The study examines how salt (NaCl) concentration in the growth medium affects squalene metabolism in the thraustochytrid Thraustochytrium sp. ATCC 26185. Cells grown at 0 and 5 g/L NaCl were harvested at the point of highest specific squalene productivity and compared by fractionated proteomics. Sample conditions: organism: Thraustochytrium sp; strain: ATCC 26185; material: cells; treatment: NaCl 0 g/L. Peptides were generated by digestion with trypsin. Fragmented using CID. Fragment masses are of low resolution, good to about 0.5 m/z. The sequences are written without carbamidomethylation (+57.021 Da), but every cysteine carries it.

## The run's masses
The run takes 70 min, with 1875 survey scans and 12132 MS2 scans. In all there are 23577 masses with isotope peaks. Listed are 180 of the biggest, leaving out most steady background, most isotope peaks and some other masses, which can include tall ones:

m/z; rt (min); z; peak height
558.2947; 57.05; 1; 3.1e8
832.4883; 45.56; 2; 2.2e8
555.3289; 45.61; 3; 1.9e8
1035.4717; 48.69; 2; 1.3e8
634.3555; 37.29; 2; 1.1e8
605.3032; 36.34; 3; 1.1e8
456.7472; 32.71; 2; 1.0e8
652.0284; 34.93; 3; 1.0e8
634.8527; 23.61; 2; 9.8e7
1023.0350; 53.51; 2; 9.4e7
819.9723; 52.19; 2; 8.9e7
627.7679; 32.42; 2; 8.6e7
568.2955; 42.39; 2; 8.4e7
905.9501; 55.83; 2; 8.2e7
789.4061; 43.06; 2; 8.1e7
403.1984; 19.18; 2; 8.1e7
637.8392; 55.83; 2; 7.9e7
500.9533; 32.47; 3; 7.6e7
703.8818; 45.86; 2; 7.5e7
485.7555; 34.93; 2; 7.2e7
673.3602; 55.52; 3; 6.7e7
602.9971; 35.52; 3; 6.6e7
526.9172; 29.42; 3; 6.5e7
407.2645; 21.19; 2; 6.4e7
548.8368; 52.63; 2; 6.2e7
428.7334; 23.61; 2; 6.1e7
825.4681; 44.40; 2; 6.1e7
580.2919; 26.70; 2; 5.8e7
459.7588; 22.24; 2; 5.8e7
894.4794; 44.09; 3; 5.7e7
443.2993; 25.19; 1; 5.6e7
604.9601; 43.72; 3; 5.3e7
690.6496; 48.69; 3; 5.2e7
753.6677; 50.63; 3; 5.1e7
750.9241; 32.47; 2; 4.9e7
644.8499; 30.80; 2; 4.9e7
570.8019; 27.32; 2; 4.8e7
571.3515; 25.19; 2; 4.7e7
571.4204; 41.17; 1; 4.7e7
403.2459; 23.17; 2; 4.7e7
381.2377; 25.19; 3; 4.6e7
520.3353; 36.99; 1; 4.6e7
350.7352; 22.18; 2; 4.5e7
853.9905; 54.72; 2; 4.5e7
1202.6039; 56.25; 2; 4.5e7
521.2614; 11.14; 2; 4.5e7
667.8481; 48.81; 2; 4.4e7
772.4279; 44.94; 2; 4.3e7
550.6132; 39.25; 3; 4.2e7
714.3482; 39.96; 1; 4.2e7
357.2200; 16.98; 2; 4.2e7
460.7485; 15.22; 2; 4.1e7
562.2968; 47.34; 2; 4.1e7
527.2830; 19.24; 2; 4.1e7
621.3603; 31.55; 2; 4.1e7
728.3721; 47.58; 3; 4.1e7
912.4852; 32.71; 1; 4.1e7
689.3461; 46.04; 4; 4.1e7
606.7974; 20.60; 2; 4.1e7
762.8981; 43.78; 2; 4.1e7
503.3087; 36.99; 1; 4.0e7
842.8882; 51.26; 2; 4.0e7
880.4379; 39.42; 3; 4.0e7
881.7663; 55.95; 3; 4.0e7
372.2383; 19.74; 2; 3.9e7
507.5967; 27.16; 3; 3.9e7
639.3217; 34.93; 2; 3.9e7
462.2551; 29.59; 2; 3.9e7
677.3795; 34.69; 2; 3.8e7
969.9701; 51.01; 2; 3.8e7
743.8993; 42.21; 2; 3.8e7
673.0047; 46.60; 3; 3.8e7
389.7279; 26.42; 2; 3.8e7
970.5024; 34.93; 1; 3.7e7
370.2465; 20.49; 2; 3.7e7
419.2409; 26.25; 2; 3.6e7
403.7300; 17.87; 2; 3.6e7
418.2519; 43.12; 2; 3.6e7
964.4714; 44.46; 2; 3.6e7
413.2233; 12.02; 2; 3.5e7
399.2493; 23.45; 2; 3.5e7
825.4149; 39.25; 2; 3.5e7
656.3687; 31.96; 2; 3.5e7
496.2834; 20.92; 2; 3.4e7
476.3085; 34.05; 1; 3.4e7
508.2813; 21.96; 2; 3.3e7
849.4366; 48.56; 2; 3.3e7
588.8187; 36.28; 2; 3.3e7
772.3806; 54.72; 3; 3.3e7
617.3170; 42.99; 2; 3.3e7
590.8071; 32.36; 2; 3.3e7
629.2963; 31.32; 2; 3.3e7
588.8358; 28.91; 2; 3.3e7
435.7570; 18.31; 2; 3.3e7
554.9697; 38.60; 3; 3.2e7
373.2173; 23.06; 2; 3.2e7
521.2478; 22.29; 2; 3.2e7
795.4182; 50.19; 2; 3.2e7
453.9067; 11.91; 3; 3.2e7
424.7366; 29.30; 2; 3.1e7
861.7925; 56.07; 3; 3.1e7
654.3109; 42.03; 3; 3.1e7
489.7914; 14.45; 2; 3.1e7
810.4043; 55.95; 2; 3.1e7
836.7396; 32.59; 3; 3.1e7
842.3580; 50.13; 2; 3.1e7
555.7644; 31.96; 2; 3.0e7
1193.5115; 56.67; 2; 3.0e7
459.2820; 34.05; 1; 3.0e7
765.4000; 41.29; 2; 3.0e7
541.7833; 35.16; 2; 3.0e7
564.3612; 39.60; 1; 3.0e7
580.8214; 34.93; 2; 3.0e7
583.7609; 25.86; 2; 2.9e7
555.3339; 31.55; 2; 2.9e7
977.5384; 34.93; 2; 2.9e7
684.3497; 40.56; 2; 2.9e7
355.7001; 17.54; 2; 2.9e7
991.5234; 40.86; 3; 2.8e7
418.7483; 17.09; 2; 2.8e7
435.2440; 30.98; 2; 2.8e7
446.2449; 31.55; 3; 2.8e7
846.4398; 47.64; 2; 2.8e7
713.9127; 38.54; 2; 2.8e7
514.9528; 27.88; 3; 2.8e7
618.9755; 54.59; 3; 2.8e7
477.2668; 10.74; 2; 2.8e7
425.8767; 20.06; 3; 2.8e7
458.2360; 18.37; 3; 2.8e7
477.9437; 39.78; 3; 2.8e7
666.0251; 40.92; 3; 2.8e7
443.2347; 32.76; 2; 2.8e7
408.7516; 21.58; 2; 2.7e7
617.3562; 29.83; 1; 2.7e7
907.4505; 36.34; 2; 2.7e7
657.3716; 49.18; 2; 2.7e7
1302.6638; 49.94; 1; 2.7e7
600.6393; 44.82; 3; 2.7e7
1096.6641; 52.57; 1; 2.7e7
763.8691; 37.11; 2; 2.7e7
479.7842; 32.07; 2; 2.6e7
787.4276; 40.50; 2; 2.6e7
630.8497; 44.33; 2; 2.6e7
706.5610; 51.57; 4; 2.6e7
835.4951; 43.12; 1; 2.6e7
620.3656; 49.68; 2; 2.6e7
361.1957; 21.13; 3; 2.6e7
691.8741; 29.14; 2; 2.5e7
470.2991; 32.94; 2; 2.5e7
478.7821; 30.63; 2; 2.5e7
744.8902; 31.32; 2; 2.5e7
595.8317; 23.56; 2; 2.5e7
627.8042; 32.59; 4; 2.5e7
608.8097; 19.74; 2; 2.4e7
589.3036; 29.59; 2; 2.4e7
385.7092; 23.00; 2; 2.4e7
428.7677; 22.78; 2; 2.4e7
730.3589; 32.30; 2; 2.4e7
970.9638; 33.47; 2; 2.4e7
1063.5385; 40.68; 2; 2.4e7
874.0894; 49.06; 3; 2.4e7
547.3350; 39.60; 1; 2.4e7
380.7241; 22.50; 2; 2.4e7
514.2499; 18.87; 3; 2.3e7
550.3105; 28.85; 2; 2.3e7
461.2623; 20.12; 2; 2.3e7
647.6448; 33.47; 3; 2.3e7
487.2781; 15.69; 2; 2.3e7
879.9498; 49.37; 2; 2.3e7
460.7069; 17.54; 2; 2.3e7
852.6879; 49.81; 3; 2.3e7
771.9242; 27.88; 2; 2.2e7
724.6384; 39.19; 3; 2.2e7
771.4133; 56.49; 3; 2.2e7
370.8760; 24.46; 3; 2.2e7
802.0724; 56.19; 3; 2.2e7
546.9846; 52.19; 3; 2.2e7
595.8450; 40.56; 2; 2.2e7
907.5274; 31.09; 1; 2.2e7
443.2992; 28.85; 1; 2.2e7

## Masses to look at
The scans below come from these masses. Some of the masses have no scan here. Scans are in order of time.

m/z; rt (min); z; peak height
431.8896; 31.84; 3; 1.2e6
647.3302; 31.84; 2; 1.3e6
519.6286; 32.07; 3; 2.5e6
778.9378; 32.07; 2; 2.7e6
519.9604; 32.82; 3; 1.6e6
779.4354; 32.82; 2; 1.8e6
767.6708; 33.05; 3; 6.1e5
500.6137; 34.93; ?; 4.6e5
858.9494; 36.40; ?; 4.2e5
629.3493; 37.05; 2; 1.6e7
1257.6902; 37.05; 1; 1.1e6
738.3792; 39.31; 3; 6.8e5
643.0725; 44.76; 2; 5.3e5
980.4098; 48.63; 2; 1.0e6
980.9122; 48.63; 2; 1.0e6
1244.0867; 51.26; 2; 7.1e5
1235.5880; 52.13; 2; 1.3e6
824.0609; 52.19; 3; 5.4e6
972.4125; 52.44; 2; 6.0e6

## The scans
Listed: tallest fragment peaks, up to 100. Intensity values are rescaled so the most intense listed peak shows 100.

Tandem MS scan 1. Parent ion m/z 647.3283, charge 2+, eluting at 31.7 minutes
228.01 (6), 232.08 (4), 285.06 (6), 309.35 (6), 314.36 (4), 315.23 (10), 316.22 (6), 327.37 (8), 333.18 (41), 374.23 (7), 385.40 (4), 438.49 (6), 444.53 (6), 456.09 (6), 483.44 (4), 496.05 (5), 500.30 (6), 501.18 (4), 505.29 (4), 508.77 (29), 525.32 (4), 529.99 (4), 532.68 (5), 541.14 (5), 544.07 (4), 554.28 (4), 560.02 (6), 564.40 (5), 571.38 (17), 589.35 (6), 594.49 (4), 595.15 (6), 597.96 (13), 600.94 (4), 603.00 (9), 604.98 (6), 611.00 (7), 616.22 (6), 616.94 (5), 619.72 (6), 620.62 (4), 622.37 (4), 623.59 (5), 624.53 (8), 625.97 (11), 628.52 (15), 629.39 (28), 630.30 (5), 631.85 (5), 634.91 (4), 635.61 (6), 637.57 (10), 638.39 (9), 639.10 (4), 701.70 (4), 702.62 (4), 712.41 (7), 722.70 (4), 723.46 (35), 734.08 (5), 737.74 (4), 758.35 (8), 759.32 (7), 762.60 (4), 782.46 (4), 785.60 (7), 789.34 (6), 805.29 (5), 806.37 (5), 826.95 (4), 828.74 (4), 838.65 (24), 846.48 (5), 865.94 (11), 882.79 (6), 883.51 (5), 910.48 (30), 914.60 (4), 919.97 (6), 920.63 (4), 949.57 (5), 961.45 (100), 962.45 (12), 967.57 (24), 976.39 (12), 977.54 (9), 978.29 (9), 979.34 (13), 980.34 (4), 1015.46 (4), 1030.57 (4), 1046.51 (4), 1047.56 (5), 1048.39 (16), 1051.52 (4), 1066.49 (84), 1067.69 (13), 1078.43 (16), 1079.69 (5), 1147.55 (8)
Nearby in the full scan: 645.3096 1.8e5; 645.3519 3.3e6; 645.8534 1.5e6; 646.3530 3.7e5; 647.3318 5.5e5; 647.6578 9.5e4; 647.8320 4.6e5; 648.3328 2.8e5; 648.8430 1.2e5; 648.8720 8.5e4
Annotation:
- 961.45: b9
- 1066.49: y9
- 333.18: y2
- 723.46: y6
- 838.65: y7
- 967.57: y8
- 571.38: b5
- 597.96: y10++
- 1067.69: y9 iso1
- 962.45: b9 iso1
- 315.23: y2-H2O
- 624.53: b6-H2O
- 1147.55: b10
- 327.37: b3
- 309.35: b3-H2O
- 846.48: b8
- 554.28: b5-NH3
Proposed peptide: VKVEDAGFDWK (99%)

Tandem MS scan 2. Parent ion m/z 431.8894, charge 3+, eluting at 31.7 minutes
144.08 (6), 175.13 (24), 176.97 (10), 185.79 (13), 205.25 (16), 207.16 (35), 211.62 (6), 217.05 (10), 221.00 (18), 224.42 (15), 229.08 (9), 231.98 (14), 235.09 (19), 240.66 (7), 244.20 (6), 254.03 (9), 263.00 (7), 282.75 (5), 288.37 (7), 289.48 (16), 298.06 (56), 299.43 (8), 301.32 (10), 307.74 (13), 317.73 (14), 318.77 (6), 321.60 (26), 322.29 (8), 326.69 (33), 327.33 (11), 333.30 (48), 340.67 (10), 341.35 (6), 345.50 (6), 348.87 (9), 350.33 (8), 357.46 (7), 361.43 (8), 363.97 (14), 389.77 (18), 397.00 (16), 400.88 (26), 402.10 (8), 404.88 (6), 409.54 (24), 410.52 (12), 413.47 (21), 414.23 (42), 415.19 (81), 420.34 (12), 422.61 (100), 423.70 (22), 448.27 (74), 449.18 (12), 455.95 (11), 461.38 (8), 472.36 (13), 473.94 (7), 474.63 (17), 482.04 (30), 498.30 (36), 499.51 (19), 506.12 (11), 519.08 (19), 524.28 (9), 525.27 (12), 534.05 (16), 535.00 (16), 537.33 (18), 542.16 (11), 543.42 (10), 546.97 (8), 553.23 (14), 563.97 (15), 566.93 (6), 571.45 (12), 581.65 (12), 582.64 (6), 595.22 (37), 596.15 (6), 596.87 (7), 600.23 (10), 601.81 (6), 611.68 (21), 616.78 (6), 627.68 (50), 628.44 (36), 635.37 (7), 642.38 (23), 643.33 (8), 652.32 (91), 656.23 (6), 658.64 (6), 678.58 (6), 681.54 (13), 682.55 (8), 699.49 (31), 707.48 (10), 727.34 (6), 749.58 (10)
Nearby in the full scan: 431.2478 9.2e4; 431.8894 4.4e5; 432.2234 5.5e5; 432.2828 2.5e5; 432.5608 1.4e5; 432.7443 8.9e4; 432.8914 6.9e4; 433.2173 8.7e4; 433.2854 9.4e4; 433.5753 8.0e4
Annotation:
- 652.32: y5
- 448.27: y3
- 333.30: y2
- 595.22: y4
- 326.69: y5++
- 699.49: b7
- 642.38: b6
- 534.05: y9++
- 449.18: y3 iso1
- 643.33: b6 iso1
- 350.33: b7++
- 596.15: y4 iso1
Proposed peptide: VKVEDAGFDWK (99%)

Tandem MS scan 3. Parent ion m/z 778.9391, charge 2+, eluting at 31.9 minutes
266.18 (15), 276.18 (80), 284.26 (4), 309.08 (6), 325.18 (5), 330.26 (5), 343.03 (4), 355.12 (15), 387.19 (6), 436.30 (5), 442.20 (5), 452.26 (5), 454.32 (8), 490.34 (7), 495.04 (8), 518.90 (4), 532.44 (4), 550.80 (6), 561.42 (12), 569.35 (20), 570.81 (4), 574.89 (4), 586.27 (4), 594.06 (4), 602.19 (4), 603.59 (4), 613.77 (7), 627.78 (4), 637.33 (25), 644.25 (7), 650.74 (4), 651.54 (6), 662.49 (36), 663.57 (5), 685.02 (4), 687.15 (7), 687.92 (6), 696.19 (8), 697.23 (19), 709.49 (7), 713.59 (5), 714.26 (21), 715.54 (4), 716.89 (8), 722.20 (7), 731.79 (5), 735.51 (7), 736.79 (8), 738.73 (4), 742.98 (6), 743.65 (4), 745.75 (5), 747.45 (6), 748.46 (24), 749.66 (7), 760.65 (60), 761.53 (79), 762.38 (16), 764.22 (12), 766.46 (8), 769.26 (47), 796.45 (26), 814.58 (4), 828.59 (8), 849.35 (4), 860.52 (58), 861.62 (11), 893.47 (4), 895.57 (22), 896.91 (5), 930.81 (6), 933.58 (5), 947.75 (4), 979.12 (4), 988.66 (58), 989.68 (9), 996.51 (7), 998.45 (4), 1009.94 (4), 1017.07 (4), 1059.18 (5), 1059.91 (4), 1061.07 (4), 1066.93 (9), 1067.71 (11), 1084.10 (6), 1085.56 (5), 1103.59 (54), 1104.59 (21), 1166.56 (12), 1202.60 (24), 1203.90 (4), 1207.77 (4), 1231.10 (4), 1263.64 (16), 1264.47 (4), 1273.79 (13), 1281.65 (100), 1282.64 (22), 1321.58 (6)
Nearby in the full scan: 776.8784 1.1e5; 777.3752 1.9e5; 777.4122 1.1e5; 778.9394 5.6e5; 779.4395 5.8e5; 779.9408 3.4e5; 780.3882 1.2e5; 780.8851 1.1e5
Annotation:
- 1281.65: b13
- 276.18: y2
- 761.53: y7
- 988.66: y9
- 860.52: y8
- 1103.59: y10
- 662.49: y6
- 796.45: b8
- 637.33: y12++
- 1202.60: y11
- 895.57: b9
- 1282.64: b13 iso1
- 1104.59: y10 iso1
- 569.35: b6
- 697.23: b7
- 762.38: y7 iso1
- 1263.64: b13-H2O
- 266.18: b3-H2O
- 355.12: b4
- 1273.79: y12
- 1166.56: b12
- 561.42: y5
- 861.62: y8 iso1
- 1067.71: b11
- 989.68: y9 iso1
- 495.04: y9++
- 454.32: b5
- 644.25: y6-H2O
- 490.34: y4
- 996.51: b10
- 436.30: b5-H2O
- 663.57: y6 iso1
- 1085.56: y10-H2O
- 1264.47: b13-H2O iso1
- 284.26: b3
Proposed peptide: SPVAVDKVVTAVDTR (99%)

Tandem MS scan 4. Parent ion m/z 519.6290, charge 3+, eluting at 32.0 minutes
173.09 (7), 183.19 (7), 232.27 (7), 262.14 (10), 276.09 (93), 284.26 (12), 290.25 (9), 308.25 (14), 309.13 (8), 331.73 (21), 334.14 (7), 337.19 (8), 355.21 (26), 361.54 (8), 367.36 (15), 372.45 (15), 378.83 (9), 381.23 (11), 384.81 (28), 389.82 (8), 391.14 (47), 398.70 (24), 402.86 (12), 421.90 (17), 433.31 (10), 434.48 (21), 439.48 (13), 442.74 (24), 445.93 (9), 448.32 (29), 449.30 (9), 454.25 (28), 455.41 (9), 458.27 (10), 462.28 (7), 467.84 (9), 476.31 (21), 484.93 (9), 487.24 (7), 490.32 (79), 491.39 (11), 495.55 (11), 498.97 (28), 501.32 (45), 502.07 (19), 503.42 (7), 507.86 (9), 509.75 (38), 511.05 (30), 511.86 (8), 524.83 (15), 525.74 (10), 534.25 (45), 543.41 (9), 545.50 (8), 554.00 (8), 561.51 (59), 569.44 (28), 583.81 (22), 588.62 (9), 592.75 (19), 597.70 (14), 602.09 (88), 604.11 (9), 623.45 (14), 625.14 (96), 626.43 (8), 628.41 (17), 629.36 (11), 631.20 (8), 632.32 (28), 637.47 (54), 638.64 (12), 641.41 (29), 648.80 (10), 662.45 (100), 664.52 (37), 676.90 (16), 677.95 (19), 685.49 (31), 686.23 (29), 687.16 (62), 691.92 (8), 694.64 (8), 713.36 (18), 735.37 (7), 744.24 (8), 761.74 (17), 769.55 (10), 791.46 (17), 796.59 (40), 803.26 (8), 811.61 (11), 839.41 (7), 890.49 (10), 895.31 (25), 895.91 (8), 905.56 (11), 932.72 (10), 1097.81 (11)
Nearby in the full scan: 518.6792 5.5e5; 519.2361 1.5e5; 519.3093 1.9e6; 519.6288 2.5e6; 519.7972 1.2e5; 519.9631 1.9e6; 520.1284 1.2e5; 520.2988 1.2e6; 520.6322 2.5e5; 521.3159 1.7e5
Same neutral mass as scan 3, in a different charge state and at about the same time. The peaks in common include that scan's b5, b6, b8, y2, y4, y5, y6 and y12++.
Annotation:
- 662.45: y6
- 276.09: y2
- 602.09: y11++
- 490.32: y4
- 687.16: y13++
- 561.51: y5
- 637.47: y12++
- 391.14: y3
- 534.25: b11++
- 796.59: b8
- 641.41: b13++
- 448.32: b9++
- 498.97: b10++
- 454.25: b5
- 569.44: b6
- 355.21: b4
- 398.70: b8++
- 583.81: b12++
- 284.26: b3
- 491.39: y4 iso1
- 381.23: y7++
- 455.41: b5 iso1
- 691.92: b14++
- 389.82: b8-H2O++
- 337.19: b4-H2O
- 735.37: y14++
Proposed peptide: SPVAVDKVVTAVDTR (99%)

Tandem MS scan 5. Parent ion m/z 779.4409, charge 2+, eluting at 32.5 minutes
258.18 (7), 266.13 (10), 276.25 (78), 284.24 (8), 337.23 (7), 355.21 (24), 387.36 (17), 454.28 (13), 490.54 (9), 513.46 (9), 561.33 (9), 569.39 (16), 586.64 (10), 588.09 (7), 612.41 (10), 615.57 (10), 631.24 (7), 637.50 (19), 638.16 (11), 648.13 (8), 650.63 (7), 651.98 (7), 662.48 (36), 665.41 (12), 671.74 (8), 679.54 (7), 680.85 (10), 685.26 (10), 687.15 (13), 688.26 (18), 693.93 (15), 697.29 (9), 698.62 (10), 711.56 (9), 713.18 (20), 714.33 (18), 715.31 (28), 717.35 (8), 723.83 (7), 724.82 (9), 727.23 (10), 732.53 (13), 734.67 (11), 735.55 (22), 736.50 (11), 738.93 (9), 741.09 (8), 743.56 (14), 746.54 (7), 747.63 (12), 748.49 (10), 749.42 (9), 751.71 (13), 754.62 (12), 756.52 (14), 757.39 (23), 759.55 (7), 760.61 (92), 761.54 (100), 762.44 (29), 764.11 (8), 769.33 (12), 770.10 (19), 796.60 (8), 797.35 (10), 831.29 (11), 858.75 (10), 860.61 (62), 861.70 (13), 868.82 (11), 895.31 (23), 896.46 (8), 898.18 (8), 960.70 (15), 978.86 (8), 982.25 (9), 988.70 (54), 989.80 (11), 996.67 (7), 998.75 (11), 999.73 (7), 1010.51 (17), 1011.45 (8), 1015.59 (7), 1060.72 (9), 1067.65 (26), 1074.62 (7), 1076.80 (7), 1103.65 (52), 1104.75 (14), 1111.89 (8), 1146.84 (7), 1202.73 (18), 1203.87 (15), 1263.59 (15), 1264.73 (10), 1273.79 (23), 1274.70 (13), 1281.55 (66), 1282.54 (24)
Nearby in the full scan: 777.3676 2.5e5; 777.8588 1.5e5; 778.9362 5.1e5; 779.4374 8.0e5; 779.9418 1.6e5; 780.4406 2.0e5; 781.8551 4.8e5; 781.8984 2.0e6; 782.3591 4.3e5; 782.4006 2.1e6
Annotation:
- 761.54: y7
- 276.25: y2
- 1281.55: b13
- 860.61: y8
- 988.70: y9
- 1103.65: y10
- 662.48: y6
- 762.44: y7 iso1
- 1067.65: b11
- 355.21: b4
- 1282.54: b13 iso1
- 1273.79: y12
- 735.55: y14++
- 637.50: y12++
- 770.10: parent-H2O++
- 1202.73: y11
- 569.39: b6
- 1203.87: y11 iso1
- 1104.75: y10 iso1
- 861.70: y8 iso1
- 687.15: y13++
- 454.28: b5
- 1274.70: y12 iso1
- 989.80: y9 iso1
- 266.13: b3-H2O
- 697.29: b7
- 561.33: y5
- 796.60: b8
- 284.24: b3
- 679.54: b7-H2O
- 996.67: b10
- 337.23: b4-H2O
- 258.18: y2-H2O
Proposed peptide: SPVAVDKVVTAVDTR picked at isotope +1 (99%)

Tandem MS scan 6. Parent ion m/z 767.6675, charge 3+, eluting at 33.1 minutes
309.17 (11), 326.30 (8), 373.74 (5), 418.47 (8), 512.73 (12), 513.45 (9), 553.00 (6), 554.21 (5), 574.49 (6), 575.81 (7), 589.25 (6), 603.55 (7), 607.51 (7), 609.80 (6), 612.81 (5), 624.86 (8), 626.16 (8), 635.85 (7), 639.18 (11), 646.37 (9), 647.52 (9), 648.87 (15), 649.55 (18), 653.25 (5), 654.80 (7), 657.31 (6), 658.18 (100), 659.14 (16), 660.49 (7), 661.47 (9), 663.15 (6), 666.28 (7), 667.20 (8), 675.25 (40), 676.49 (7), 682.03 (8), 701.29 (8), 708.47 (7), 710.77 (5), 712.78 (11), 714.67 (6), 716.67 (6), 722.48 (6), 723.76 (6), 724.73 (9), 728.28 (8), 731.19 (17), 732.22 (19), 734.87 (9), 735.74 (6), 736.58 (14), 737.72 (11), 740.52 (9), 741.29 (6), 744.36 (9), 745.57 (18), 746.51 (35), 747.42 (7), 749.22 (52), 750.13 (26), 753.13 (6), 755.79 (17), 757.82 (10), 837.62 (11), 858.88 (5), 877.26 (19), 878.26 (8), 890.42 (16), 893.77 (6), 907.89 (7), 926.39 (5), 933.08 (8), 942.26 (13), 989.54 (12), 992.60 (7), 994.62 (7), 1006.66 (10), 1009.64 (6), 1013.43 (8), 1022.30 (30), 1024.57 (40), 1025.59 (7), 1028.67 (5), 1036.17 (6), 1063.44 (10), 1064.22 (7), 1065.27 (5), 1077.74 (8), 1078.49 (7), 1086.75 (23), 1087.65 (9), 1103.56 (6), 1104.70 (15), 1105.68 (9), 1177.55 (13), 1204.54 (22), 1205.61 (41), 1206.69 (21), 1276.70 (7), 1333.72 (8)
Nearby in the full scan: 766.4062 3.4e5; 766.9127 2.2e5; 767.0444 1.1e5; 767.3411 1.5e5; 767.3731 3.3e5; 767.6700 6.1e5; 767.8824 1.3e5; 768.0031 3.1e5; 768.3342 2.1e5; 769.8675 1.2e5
Annotation:
- 1024.57: y8
- 675.25: y5
- 746.51: y6
- 1022.30: y18++
- 1086.75: y19++
- 877.26: y7
- 731.19: b6
- 942.26: y17++
- 1177.55: b11
- 512.73: y8++
- 639.18: b12++
- 712.78: b13++
- 1063.44: b9 or b19++
- 734.87: y13++
- 878.26: y7 iso1
- 728.28: y6-H2O
- 1276.70: b12
- 747.42: y6 iso1
- 654.80: y12++
- 1025.59: y8 iso1
- 589.25: b11++
- 657.31: y5-H2O
Proposed peptide: KECPSETCAGGVFMATHFDR picked at isotope +1 (99%)

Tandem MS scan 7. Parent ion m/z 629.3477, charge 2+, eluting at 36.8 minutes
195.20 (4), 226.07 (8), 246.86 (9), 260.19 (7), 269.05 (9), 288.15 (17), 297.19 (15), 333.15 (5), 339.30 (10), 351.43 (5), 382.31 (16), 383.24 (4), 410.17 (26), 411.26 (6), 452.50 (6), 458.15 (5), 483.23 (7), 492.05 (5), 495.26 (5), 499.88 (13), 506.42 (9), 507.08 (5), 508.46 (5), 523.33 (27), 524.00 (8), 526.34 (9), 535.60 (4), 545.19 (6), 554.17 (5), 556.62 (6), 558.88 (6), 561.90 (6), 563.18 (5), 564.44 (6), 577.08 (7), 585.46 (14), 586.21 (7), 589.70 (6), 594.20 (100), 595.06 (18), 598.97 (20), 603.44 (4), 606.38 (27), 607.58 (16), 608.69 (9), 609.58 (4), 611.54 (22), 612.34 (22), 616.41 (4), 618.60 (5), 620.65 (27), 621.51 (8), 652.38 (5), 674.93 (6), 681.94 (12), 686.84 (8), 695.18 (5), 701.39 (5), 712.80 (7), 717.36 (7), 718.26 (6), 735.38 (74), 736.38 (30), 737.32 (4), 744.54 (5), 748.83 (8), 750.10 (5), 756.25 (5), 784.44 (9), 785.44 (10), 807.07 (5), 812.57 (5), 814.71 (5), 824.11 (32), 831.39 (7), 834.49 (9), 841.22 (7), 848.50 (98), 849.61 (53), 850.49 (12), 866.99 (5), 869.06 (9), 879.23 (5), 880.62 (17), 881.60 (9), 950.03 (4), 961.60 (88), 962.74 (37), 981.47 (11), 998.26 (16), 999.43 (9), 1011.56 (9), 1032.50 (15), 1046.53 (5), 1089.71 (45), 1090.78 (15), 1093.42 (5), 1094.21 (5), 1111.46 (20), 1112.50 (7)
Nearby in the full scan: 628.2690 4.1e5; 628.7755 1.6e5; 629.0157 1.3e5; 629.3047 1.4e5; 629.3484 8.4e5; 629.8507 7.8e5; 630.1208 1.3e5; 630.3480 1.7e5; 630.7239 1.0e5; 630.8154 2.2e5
Annotation:
- 594.20: y11++
- 848.50: y7
- 961.60: y8
- 735.38: y6
- 849.61: y7 iso1
- 1089.71: y10
- 962.74: y8 iso1
- 736.38: y6 iso1
- 620.65: parent-H2O++
- 606.38: y5
- 523.33: b6
- 410.17: b5
- 1111.46: b11
- 382.31: a5
- 1090.78: y10 iso1
- 297.19: b4
- 1032.50: y9
- 981.47: b10-NH3
- 226.07: b3
- 717.36: y6-H2O
- 1112.50: b11 iso1
- 260.19: y2
- 411.26: b5 iso1
- 652.38: b7
Proposed peptide: APGALLENTMIK (99%)

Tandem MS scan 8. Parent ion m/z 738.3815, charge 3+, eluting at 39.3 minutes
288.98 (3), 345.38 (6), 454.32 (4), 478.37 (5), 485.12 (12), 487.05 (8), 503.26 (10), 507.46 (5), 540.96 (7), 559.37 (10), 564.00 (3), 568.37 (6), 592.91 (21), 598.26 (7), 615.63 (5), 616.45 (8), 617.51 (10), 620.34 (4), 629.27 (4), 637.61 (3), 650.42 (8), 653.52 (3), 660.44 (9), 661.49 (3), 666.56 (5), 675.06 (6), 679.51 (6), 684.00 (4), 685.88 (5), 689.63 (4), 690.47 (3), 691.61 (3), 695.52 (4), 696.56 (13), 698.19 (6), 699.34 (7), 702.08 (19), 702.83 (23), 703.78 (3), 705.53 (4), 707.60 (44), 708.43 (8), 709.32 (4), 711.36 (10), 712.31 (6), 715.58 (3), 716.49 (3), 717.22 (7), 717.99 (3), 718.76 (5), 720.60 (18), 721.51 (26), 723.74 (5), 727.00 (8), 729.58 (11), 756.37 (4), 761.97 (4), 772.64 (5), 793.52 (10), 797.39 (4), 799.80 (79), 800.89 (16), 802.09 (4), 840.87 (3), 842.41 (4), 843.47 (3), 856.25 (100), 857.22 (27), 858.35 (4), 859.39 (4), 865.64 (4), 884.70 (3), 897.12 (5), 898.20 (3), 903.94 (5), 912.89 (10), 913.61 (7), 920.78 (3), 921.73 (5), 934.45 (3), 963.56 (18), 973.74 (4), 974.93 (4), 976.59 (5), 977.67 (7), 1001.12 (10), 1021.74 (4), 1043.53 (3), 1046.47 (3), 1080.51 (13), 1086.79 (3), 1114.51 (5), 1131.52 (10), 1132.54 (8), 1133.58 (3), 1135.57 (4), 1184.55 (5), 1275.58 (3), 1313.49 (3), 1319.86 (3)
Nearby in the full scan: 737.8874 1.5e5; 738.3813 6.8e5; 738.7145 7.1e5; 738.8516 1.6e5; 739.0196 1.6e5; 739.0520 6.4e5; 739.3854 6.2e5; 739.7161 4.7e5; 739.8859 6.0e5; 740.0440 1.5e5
Annotation:
- 856.25: y16++
- 799.80: y15++
- 707.60: y13++
- 592.91: y11++
- 729.58: b7
- 503.26: b5
- 912.89: y17++
- 650.42: y12++
- 616.45: b6
Proposed peptide: AGCTLILANDPDADRLAVAEK (99%)

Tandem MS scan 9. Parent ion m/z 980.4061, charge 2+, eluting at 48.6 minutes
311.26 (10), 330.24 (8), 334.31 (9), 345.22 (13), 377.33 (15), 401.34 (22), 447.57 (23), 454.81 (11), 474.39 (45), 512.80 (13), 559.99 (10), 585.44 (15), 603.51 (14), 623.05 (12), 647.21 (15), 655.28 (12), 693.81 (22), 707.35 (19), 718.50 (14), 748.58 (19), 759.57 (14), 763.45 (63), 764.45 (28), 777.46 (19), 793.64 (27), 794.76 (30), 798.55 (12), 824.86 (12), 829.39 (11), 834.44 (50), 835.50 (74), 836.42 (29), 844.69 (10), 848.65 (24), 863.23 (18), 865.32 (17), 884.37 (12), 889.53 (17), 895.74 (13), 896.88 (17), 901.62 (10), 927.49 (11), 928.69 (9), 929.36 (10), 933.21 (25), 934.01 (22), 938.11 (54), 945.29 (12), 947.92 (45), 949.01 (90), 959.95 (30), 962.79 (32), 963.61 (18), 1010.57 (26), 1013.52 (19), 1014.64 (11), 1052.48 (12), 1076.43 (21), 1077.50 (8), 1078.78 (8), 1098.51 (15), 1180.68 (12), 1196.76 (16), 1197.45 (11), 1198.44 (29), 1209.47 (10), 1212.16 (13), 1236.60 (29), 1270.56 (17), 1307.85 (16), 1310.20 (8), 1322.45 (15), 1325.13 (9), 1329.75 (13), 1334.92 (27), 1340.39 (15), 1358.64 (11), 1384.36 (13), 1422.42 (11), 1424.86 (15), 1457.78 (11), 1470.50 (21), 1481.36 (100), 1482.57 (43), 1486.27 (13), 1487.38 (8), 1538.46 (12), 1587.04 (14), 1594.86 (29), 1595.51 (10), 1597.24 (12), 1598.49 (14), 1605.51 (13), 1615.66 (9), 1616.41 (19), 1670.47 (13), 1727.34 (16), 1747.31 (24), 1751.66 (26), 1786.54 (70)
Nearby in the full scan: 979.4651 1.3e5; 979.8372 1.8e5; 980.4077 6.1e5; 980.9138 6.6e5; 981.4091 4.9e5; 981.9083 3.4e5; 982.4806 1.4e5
Annotation:
- 763.45: y6
- 834.44: y7
- 474.39: y4
- 1236.60: y10
- 1594.86: y13
- 764.45: y6 iso1
- 707.35: b6-NH3
- 1013.52: b8
- 1098.51: a9
- 585.44: y5-H2O
- 603.51: y5
- 345.22: y3
- 884.37: b7
- 1014.64: b8 iso1
- 1615.66: b13
Proposed peptide: M(ox)SMNPFCEIACEEAVR (75%); else MSM(ox)NPFCEIACEEAVR (20%)
Positional isomers that this scan does not fully resolve.

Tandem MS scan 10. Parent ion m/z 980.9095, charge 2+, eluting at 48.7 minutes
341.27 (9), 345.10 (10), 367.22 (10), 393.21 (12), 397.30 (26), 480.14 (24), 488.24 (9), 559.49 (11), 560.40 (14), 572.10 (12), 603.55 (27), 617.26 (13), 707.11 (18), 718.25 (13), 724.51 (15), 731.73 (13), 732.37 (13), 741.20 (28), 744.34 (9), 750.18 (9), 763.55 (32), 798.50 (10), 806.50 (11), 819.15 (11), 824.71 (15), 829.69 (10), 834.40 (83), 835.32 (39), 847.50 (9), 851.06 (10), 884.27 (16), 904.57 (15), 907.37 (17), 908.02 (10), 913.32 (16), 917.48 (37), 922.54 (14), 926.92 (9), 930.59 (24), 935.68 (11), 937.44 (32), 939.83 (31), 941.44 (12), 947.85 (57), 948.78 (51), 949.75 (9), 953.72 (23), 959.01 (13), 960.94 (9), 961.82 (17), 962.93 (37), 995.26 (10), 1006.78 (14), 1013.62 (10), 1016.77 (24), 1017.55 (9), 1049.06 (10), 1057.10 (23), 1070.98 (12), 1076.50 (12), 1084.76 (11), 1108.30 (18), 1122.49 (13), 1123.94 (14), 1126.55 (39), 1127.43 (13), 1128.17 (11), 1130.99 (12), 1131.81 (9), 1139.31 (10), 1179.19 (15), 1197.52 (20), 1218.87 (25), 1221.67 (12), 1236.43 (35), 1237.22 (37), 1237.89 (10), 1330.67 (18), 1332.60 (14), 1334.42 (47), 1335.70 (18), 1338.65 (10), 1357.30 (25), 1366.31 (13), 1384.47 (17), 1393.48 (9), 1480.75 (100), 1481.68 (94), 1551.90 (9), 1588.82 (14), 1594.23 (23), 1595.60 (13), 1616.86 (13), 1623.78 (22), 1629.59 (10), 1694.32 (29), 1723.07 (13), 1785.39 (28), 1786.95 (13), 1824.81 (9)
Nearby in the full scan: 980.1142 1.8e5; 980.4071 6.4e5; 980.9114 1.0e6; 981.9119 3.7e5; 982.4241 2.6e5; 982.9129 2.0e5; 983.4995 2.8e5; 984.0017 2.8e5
Annotation:
- 1480.75: y12
- 1481.68: y12 iso1
- 834.40: y7
- 947.85: y8
- 1126.55: b9
- 835.32: y7 iso1
- 1236.43: y10
- 763.55: y6
- 603.55: y5
- 480.14: b4
- 1197.52: b10
- 884.27: b7
- 724.51: b6
- 1127.43: b9 iso1
- 1076.50: y9
- 345.10: y3
Proposed peptide: M(ox)SMNPFCEIACEEAVR picked at isotope +1 (55%); else MSM(ox)NPFCEIACEEAVR picked at isotope +1 (40%)
Positional isomers that this scan does not fully resolve.

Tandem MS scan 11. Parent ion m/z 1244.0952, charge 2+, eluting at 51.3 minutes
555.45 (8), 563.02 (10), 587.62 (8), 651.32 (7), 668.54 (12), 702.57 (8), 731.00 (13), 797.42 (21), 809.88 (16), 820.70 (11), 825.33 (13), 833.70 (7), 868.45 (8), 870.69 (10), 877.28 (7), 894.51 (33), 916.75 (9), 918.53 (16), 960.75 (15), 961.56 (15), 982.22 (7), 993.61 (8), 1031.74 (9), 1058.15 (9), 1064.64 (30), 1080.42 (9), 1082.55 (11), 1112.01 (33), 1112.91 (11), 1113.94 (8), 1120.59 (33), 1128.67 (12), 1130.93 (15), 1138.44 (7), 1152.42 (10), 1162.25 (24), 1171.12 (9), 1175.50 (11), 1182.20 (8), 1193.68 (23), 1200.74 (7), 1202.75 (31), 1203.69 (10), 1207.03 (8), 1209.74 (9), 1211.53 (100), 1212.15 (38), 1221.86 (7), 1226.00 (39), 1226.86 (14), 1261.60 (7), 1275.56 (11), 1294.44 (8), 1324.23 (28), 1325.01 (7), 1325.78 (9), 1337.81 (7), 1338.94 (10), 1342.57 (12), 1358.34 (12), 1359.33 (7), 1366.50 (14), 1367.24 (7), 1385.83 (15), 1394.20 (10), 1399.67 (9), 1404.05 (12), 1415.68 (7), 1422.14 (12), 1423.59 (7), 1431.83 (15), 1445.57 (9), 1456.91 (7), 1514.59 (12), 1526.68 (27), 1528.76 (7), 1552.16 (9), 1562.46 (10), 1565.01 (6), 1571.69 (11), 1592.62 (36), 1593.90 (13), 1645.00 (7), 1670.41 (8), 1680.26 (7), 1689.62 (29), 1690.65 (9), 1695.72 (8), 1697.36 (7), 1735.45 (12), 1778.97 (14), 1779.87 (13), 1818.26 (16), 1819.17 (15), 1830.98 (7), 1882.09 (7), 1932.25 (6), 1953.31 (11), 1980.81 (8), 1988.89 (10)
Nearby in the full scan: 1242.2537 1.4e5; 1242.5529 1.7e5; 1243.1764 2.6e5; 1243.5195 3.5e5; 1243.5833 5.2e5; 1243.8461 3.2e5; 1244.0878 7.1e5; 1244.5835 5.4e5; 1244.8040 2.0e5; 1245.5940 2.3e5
Annotation:
- 1592.62: b14
- 1120.59: y20++
- 894.51: y8
- 1064.64: y10
- 1689.62: y15
- 1526.68: y14
- 1193.68: y11
- 797.42: b7
- 668.54: b6
- 1275.56: b11-H2O
- 1988.89: y18
- 1690.65: y15 iso1
- 555.45: b5
- 651.32: b6-NH3
Proposed peptide: M(ox)VHNGIEYSDMEGIGEAYTILK picked at isotope +1 (95%)

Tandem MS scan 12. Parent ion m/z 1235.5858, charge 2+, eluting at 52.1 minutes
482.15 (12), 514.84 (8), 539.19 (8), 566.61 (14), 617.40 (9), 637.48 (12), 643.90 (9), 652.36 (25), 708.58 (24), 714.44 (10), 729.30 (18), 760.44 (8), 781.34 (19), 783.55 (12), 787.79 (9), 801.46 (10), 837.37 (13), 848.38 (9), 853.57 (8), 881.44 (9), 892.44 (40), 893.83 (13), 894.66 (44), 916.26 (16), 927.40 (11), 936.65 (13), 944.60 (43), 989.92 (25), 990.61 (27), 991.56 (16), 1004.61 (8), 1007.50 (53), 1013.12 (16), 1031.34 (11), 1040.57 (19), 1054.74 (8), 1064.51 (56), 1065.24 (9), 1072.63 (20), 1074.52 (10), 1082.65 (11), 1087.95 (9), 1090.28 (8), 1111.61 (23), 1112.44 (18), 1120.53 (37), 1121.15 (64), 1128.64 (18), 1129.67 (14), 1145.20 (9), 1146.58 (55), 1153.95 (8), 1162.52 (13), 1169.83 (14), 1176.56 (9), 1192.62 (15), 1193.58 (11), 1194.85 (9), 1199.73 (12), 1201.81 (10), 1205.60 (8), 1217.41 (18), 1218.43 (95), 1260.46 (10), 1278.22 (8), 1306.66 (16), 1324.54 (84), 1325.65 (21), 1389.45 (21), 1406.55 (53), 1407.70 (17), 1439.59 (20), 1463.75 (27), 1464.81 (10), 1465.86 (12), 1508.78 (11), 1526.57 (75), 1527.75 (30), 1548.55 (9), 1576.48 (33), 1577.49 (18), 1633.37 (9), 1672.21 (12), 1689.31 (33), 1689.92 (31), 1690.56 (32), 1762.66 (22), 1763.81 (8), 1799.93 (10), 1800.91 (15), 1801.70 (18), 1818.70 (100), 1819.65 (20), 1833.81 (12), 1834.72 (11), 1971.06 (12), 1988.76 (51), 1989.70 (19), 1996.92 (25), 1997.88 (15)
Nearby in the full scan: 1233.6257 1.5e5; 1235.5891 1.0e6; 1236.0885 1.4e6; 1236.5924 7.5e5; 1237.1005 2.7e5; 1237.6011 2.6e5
Annotation:
- 1818.70: y16
- 1324.54: y12
- 1526.57: y14
- 1064.51: y10
- 1146.58: b10
- 1406.55: b12
- 1007.50: y9
- 1988.76: y18
- 894.66: y8
- 944.60: b8
- 1120.53: y20++
- 1576.48: b14
- 1689.92: y15
- 1527.75: y14 iso1
- 1463.75: b13
- 1996.92: b18
- 652.36: b6
- 708.58: y6
- 1762.66: b16
- 1389.45: b12-NH3
- 1325.65: y12 iso1
- 1439.59: y13
- 1819.65: y16 iso1
- 1989.70: y18 iso1
- 781.34: b7
- 1577.49: b14 iso1
- 1407.70: b12 iso1
- 1306.66: y12-H2O
- 1997.88: b18 iso1
- 837.37: y7
- 1833.81: b17
- 637.48: y5
- 482.15: b4
- 1031.34: b9
- 927.40: b8-NH3
- 1834.72: b17 iso1
- 1464.81: b13 iso1
- 1260.46: b11-NH3
- 1176.56: y11-NH3
- 539.19: b5
- 1763.81: b16 iso1
Proposed peptide: MVHNGIEYSDMEGIGEAYTILK (99%)

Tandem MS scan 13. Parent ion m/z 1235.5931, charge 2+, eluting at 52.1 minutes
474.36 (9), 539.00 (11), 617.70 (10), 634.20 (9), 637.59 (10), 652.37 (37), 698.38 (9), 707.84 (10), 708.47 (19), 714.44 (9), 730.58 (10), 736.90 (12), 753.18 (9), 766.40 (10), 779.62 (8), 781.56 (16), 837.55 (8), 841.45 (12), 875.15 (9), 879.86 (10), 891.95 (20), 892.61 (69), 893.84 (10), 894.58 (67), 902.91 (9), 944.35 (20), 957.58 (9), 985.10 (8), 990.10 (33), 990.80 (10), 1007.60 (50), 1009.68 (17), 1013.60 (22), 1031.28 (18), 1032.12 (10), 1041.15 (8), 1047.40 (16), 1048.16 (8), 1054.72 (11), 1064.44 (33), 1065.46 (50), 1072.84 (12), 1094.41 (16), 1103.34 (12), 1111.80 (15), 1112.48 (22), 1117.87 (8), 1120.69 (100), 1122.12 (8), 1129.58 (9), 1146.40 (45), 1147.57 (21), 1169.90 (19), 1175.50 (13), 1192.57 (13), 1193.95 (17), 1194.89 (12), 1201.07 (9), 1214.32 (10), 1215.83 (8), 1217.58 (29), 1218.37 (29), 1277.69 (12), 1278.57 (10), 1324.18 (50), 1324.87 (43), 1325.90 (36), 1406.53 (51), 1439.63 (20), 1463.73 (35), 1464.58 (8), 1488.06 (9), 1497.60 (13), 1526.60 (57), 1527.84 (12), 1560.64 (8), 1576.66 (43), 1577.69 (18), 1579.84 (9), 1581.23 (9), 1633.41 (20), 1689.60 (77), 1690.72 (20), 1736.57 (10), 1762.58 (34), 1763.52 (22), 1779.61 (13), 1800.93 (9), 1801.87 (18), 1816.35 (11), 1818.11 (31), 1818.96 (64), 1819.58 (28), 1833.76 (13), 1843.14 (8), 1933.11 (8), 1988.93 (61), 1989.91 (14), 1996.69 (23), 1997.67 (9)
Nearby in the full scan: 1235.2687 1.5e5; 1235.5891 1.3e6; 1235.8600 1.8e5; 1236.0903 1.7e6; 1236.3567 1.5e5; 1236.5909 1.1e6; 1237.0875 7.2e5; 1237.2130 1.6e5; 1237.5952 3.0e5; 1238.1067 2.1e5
The same precursor as scan 12 and at about the same time. Shared peaks include that scan's y10, y12, y13, y14, y15, y16, y18 and y20++.
Annotation:
- 1120.69: y20++
- 1689.60: y15
- 894.58: y8
- 1818.96: y16
- 1988.93: y18
- 1526.60: y14
- 1406.53: b12
- 1007.60: y9
- 1146.40: b10
- 1576.66: b14
- 1324.87: y12
- 652.37: b6
- 1325.90: y12 iso1
- 1463.73: b13
- 1762.58: b16
- 1064.44: y10
- 1996.69: b18
- 1763.52: b16 iso1
- 1147.57: b10 iso1
- 944.35: b8
- 1439.63: y13
- 1690.72: y15 iso1
- 708.47: y6
- 1577.69: b14 iso1
- 1801.87: y16-NH3
- 1031.28: b9
- 781.56: b7
- 1989.91: y18 iso1
- 1833.76: b17
- 1277.69: b11
- 539.00: b5
- 1032.12: b9 iso1
- 637.59: y5
- 1278.57: b11 iso1
- 634.20: b6-H2O
- 1997.67: b18 iso1
- 474.36: y4
- 1129.58: b10-NH3
- 837.55: y7
- 1464.58: b13 iso1
Proposed peptide: MVHNGIEYSDMEGIGEAYTILK (99%)

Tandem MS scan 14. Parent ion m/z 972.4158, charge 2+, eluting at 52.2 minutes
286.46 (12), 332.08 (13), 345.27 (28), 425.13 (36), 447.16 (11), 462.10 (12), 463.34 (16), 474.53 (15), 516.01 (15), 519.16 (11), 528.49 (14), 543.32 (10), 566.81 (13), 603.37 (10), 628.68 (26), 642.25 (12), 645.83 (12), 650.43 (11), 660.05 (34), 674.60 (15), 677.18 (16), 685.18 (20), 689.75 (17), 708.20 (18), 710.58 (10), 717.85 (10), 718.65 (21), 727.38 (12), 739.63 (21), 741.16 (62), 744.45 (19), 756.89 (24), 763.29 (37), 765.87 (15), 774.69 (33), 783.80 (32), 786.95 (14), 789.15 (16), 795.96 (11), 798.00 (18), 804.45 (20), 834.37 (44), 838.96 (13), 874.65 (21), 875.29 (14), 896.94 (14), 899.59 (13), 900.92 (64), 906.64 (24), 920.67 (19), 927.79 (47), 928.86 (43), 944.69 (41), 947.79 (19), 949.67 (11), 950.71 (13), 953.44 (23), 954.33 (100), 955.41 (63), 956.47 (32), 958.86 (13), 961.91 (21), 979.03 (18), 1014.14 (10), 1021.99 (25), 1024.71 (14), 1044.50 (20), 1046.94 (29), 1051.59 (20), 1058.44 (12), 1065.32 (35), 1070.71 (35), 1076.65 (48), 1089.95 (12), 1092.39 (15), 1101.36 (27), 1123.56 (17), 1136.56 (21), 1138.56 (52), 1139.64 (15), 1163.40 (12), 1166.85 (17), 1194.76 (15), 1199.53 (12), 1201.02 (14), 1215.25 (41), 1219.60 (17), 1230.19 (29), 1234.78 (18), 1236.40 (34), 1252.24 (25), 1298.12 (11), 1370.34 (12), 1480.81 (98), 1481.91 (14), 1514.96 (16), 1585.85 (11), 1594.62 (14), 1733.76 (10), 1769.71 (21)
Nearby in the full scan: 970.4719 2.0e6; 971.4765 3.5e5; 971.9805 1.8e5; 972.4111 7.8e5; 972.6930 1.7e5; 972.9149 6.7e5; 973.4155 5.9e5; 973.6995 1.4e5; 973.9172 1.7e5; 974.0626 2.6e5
Annotation:
- 1480.81: y12
- 741.16: y12++
- 1076.65: y9
- 834.37: y7
- 763.29: y6
- 1236.40: y10
- 345.27: y3
- 1769.71: b15
- 798.00: y13++
- 708.20: b6
- 1092.39: b9-H2O
- 474.53: y8++ or y4
- 1594.62: y13
- 1481.91: y12 iso1
- 332.08: b3-H2O
- 1163.40: b10-H2O
- 447.16: b4-NH3
- 603.37: y5
- 543.32: b5-H2O
Proposed peptide: MSMNPFCEIACEEAVR (99%)

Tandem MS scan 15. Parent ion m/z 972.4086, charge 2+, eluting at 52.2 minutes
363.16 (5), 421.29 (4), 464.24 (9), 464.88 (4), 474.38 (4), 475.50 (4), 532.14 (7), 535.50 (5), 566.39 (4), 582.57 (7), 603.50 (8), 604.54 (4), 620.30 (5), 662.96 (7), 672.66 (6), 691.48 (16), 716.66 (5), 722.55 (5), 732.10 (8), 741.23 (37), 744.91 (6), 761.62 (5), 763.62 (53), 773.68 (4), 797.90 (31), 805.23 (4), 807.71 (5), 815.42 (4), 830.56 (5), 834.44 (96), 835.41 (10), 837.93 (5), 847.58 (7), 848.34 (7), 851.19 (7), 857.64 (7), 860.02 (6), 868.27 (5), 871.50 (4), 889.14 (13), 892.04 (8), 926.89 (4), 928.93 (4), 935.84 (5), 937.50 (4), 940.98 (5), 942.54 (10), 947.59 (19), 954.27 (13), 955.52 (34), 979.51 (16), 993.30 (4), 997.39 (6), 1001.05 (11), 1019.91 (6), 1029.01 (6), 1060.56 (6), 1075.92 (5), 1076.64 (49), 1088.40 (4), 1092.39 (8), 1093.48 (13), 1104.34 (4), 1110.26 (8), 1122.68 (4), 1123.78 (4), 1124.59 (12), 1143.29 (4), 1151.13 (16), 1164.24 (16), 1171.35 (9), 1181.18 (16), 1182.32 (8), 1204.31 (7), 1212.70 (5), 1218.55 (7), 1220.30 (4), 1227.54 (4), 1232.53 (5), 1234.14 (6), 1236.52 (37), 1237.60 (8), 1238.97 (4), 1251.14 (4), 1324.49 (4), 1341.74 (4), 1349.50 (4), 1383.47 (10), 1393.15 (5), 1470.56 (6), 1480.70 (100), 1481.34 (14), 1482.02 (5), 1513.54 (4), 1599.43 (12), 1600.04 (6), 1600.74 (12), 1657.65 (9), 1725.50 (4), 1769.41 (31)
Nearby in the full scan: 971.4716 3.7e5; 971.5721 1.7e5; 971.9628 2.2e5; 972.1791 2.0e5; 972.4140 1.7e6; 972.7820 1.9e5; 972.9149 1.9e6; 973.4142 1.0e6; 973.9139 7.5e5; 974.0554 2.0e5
The same precursor as scan 14 and at about the same time. Recurring here: that scan's y5, y6, y7, y9, y10, y12, y12++ and y13++.
Annotation:
- 1480.70: y12
- 834.44: y7
- 763.62: y6
- 1076.64: y9
- 1236.52: y10
- 741.23: y12++
- 797.90: y13++
- 947.59: y8
- 979.51: b8-H2O
- 691.48: b6-NH3
- 1093.48: b9-NH3
- 1599.43: b13
- 1383.47: y11
- 835.41: y7 iso1
- 464.24: b4
- 732.10: y12-H2O++
- 1110.26: b9
- 1237.60: y10 iso1
- 1092.39: b9-H2O
- 603.50: y5
- 851.19: b7-NH3
- 1218.55: y10-H2O
- 1470.56: b12
- 997.39: b8
- 868.27: b7
- 1324.49: b11-NH3
Proposed peptide: MSMNPFCEIACEEAVR (99%)

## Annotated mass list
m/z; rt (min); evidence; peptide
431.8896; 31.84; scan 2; VKVEDAGFDWK
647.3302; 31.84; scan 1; VKVEDAGFDWK
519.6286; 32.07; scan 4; SPVAVDKVVTAVDTR
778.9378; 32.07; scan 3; SPVAVDKVVTAVDTR
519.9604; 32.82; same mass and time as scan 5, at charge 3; SPVAVDKVVTAVDTR picked at isotope +1
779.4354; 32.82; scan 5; SPVAVDKVVTAVDTR picked at isotope +1
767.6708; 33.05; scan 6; KECPSETCAGGVFMATHFDR picked at isotope +1
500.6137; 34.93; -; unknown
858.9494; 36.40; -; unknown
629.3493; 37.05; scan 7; APGALLENTMIK
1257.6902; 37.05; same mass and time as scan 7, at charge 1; APGALLENTMIK
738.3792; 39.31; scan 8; AGCTLILANDPDADRLAVAEK
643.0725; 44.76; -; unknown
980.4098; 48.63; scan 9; M(ox)SMNPFCEIACEEAVR (site uncertain)
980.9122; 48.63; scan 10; M(ox)SMNPFCEIACEEAVR picked at isotope +1 (site uncertain)
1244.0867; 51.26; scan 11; M(ox)VHNGIEYSDMEGIGEAYTILK picked at isotope +1
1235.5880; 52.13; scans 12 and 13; MVHNGIEYSDMEGIGEAYTILK
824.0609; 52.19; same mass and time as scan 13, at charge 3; MVHNGIEYSDMEGIGEAYTILK
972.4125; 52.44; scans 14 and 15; MSMNPFCEIACEEAVR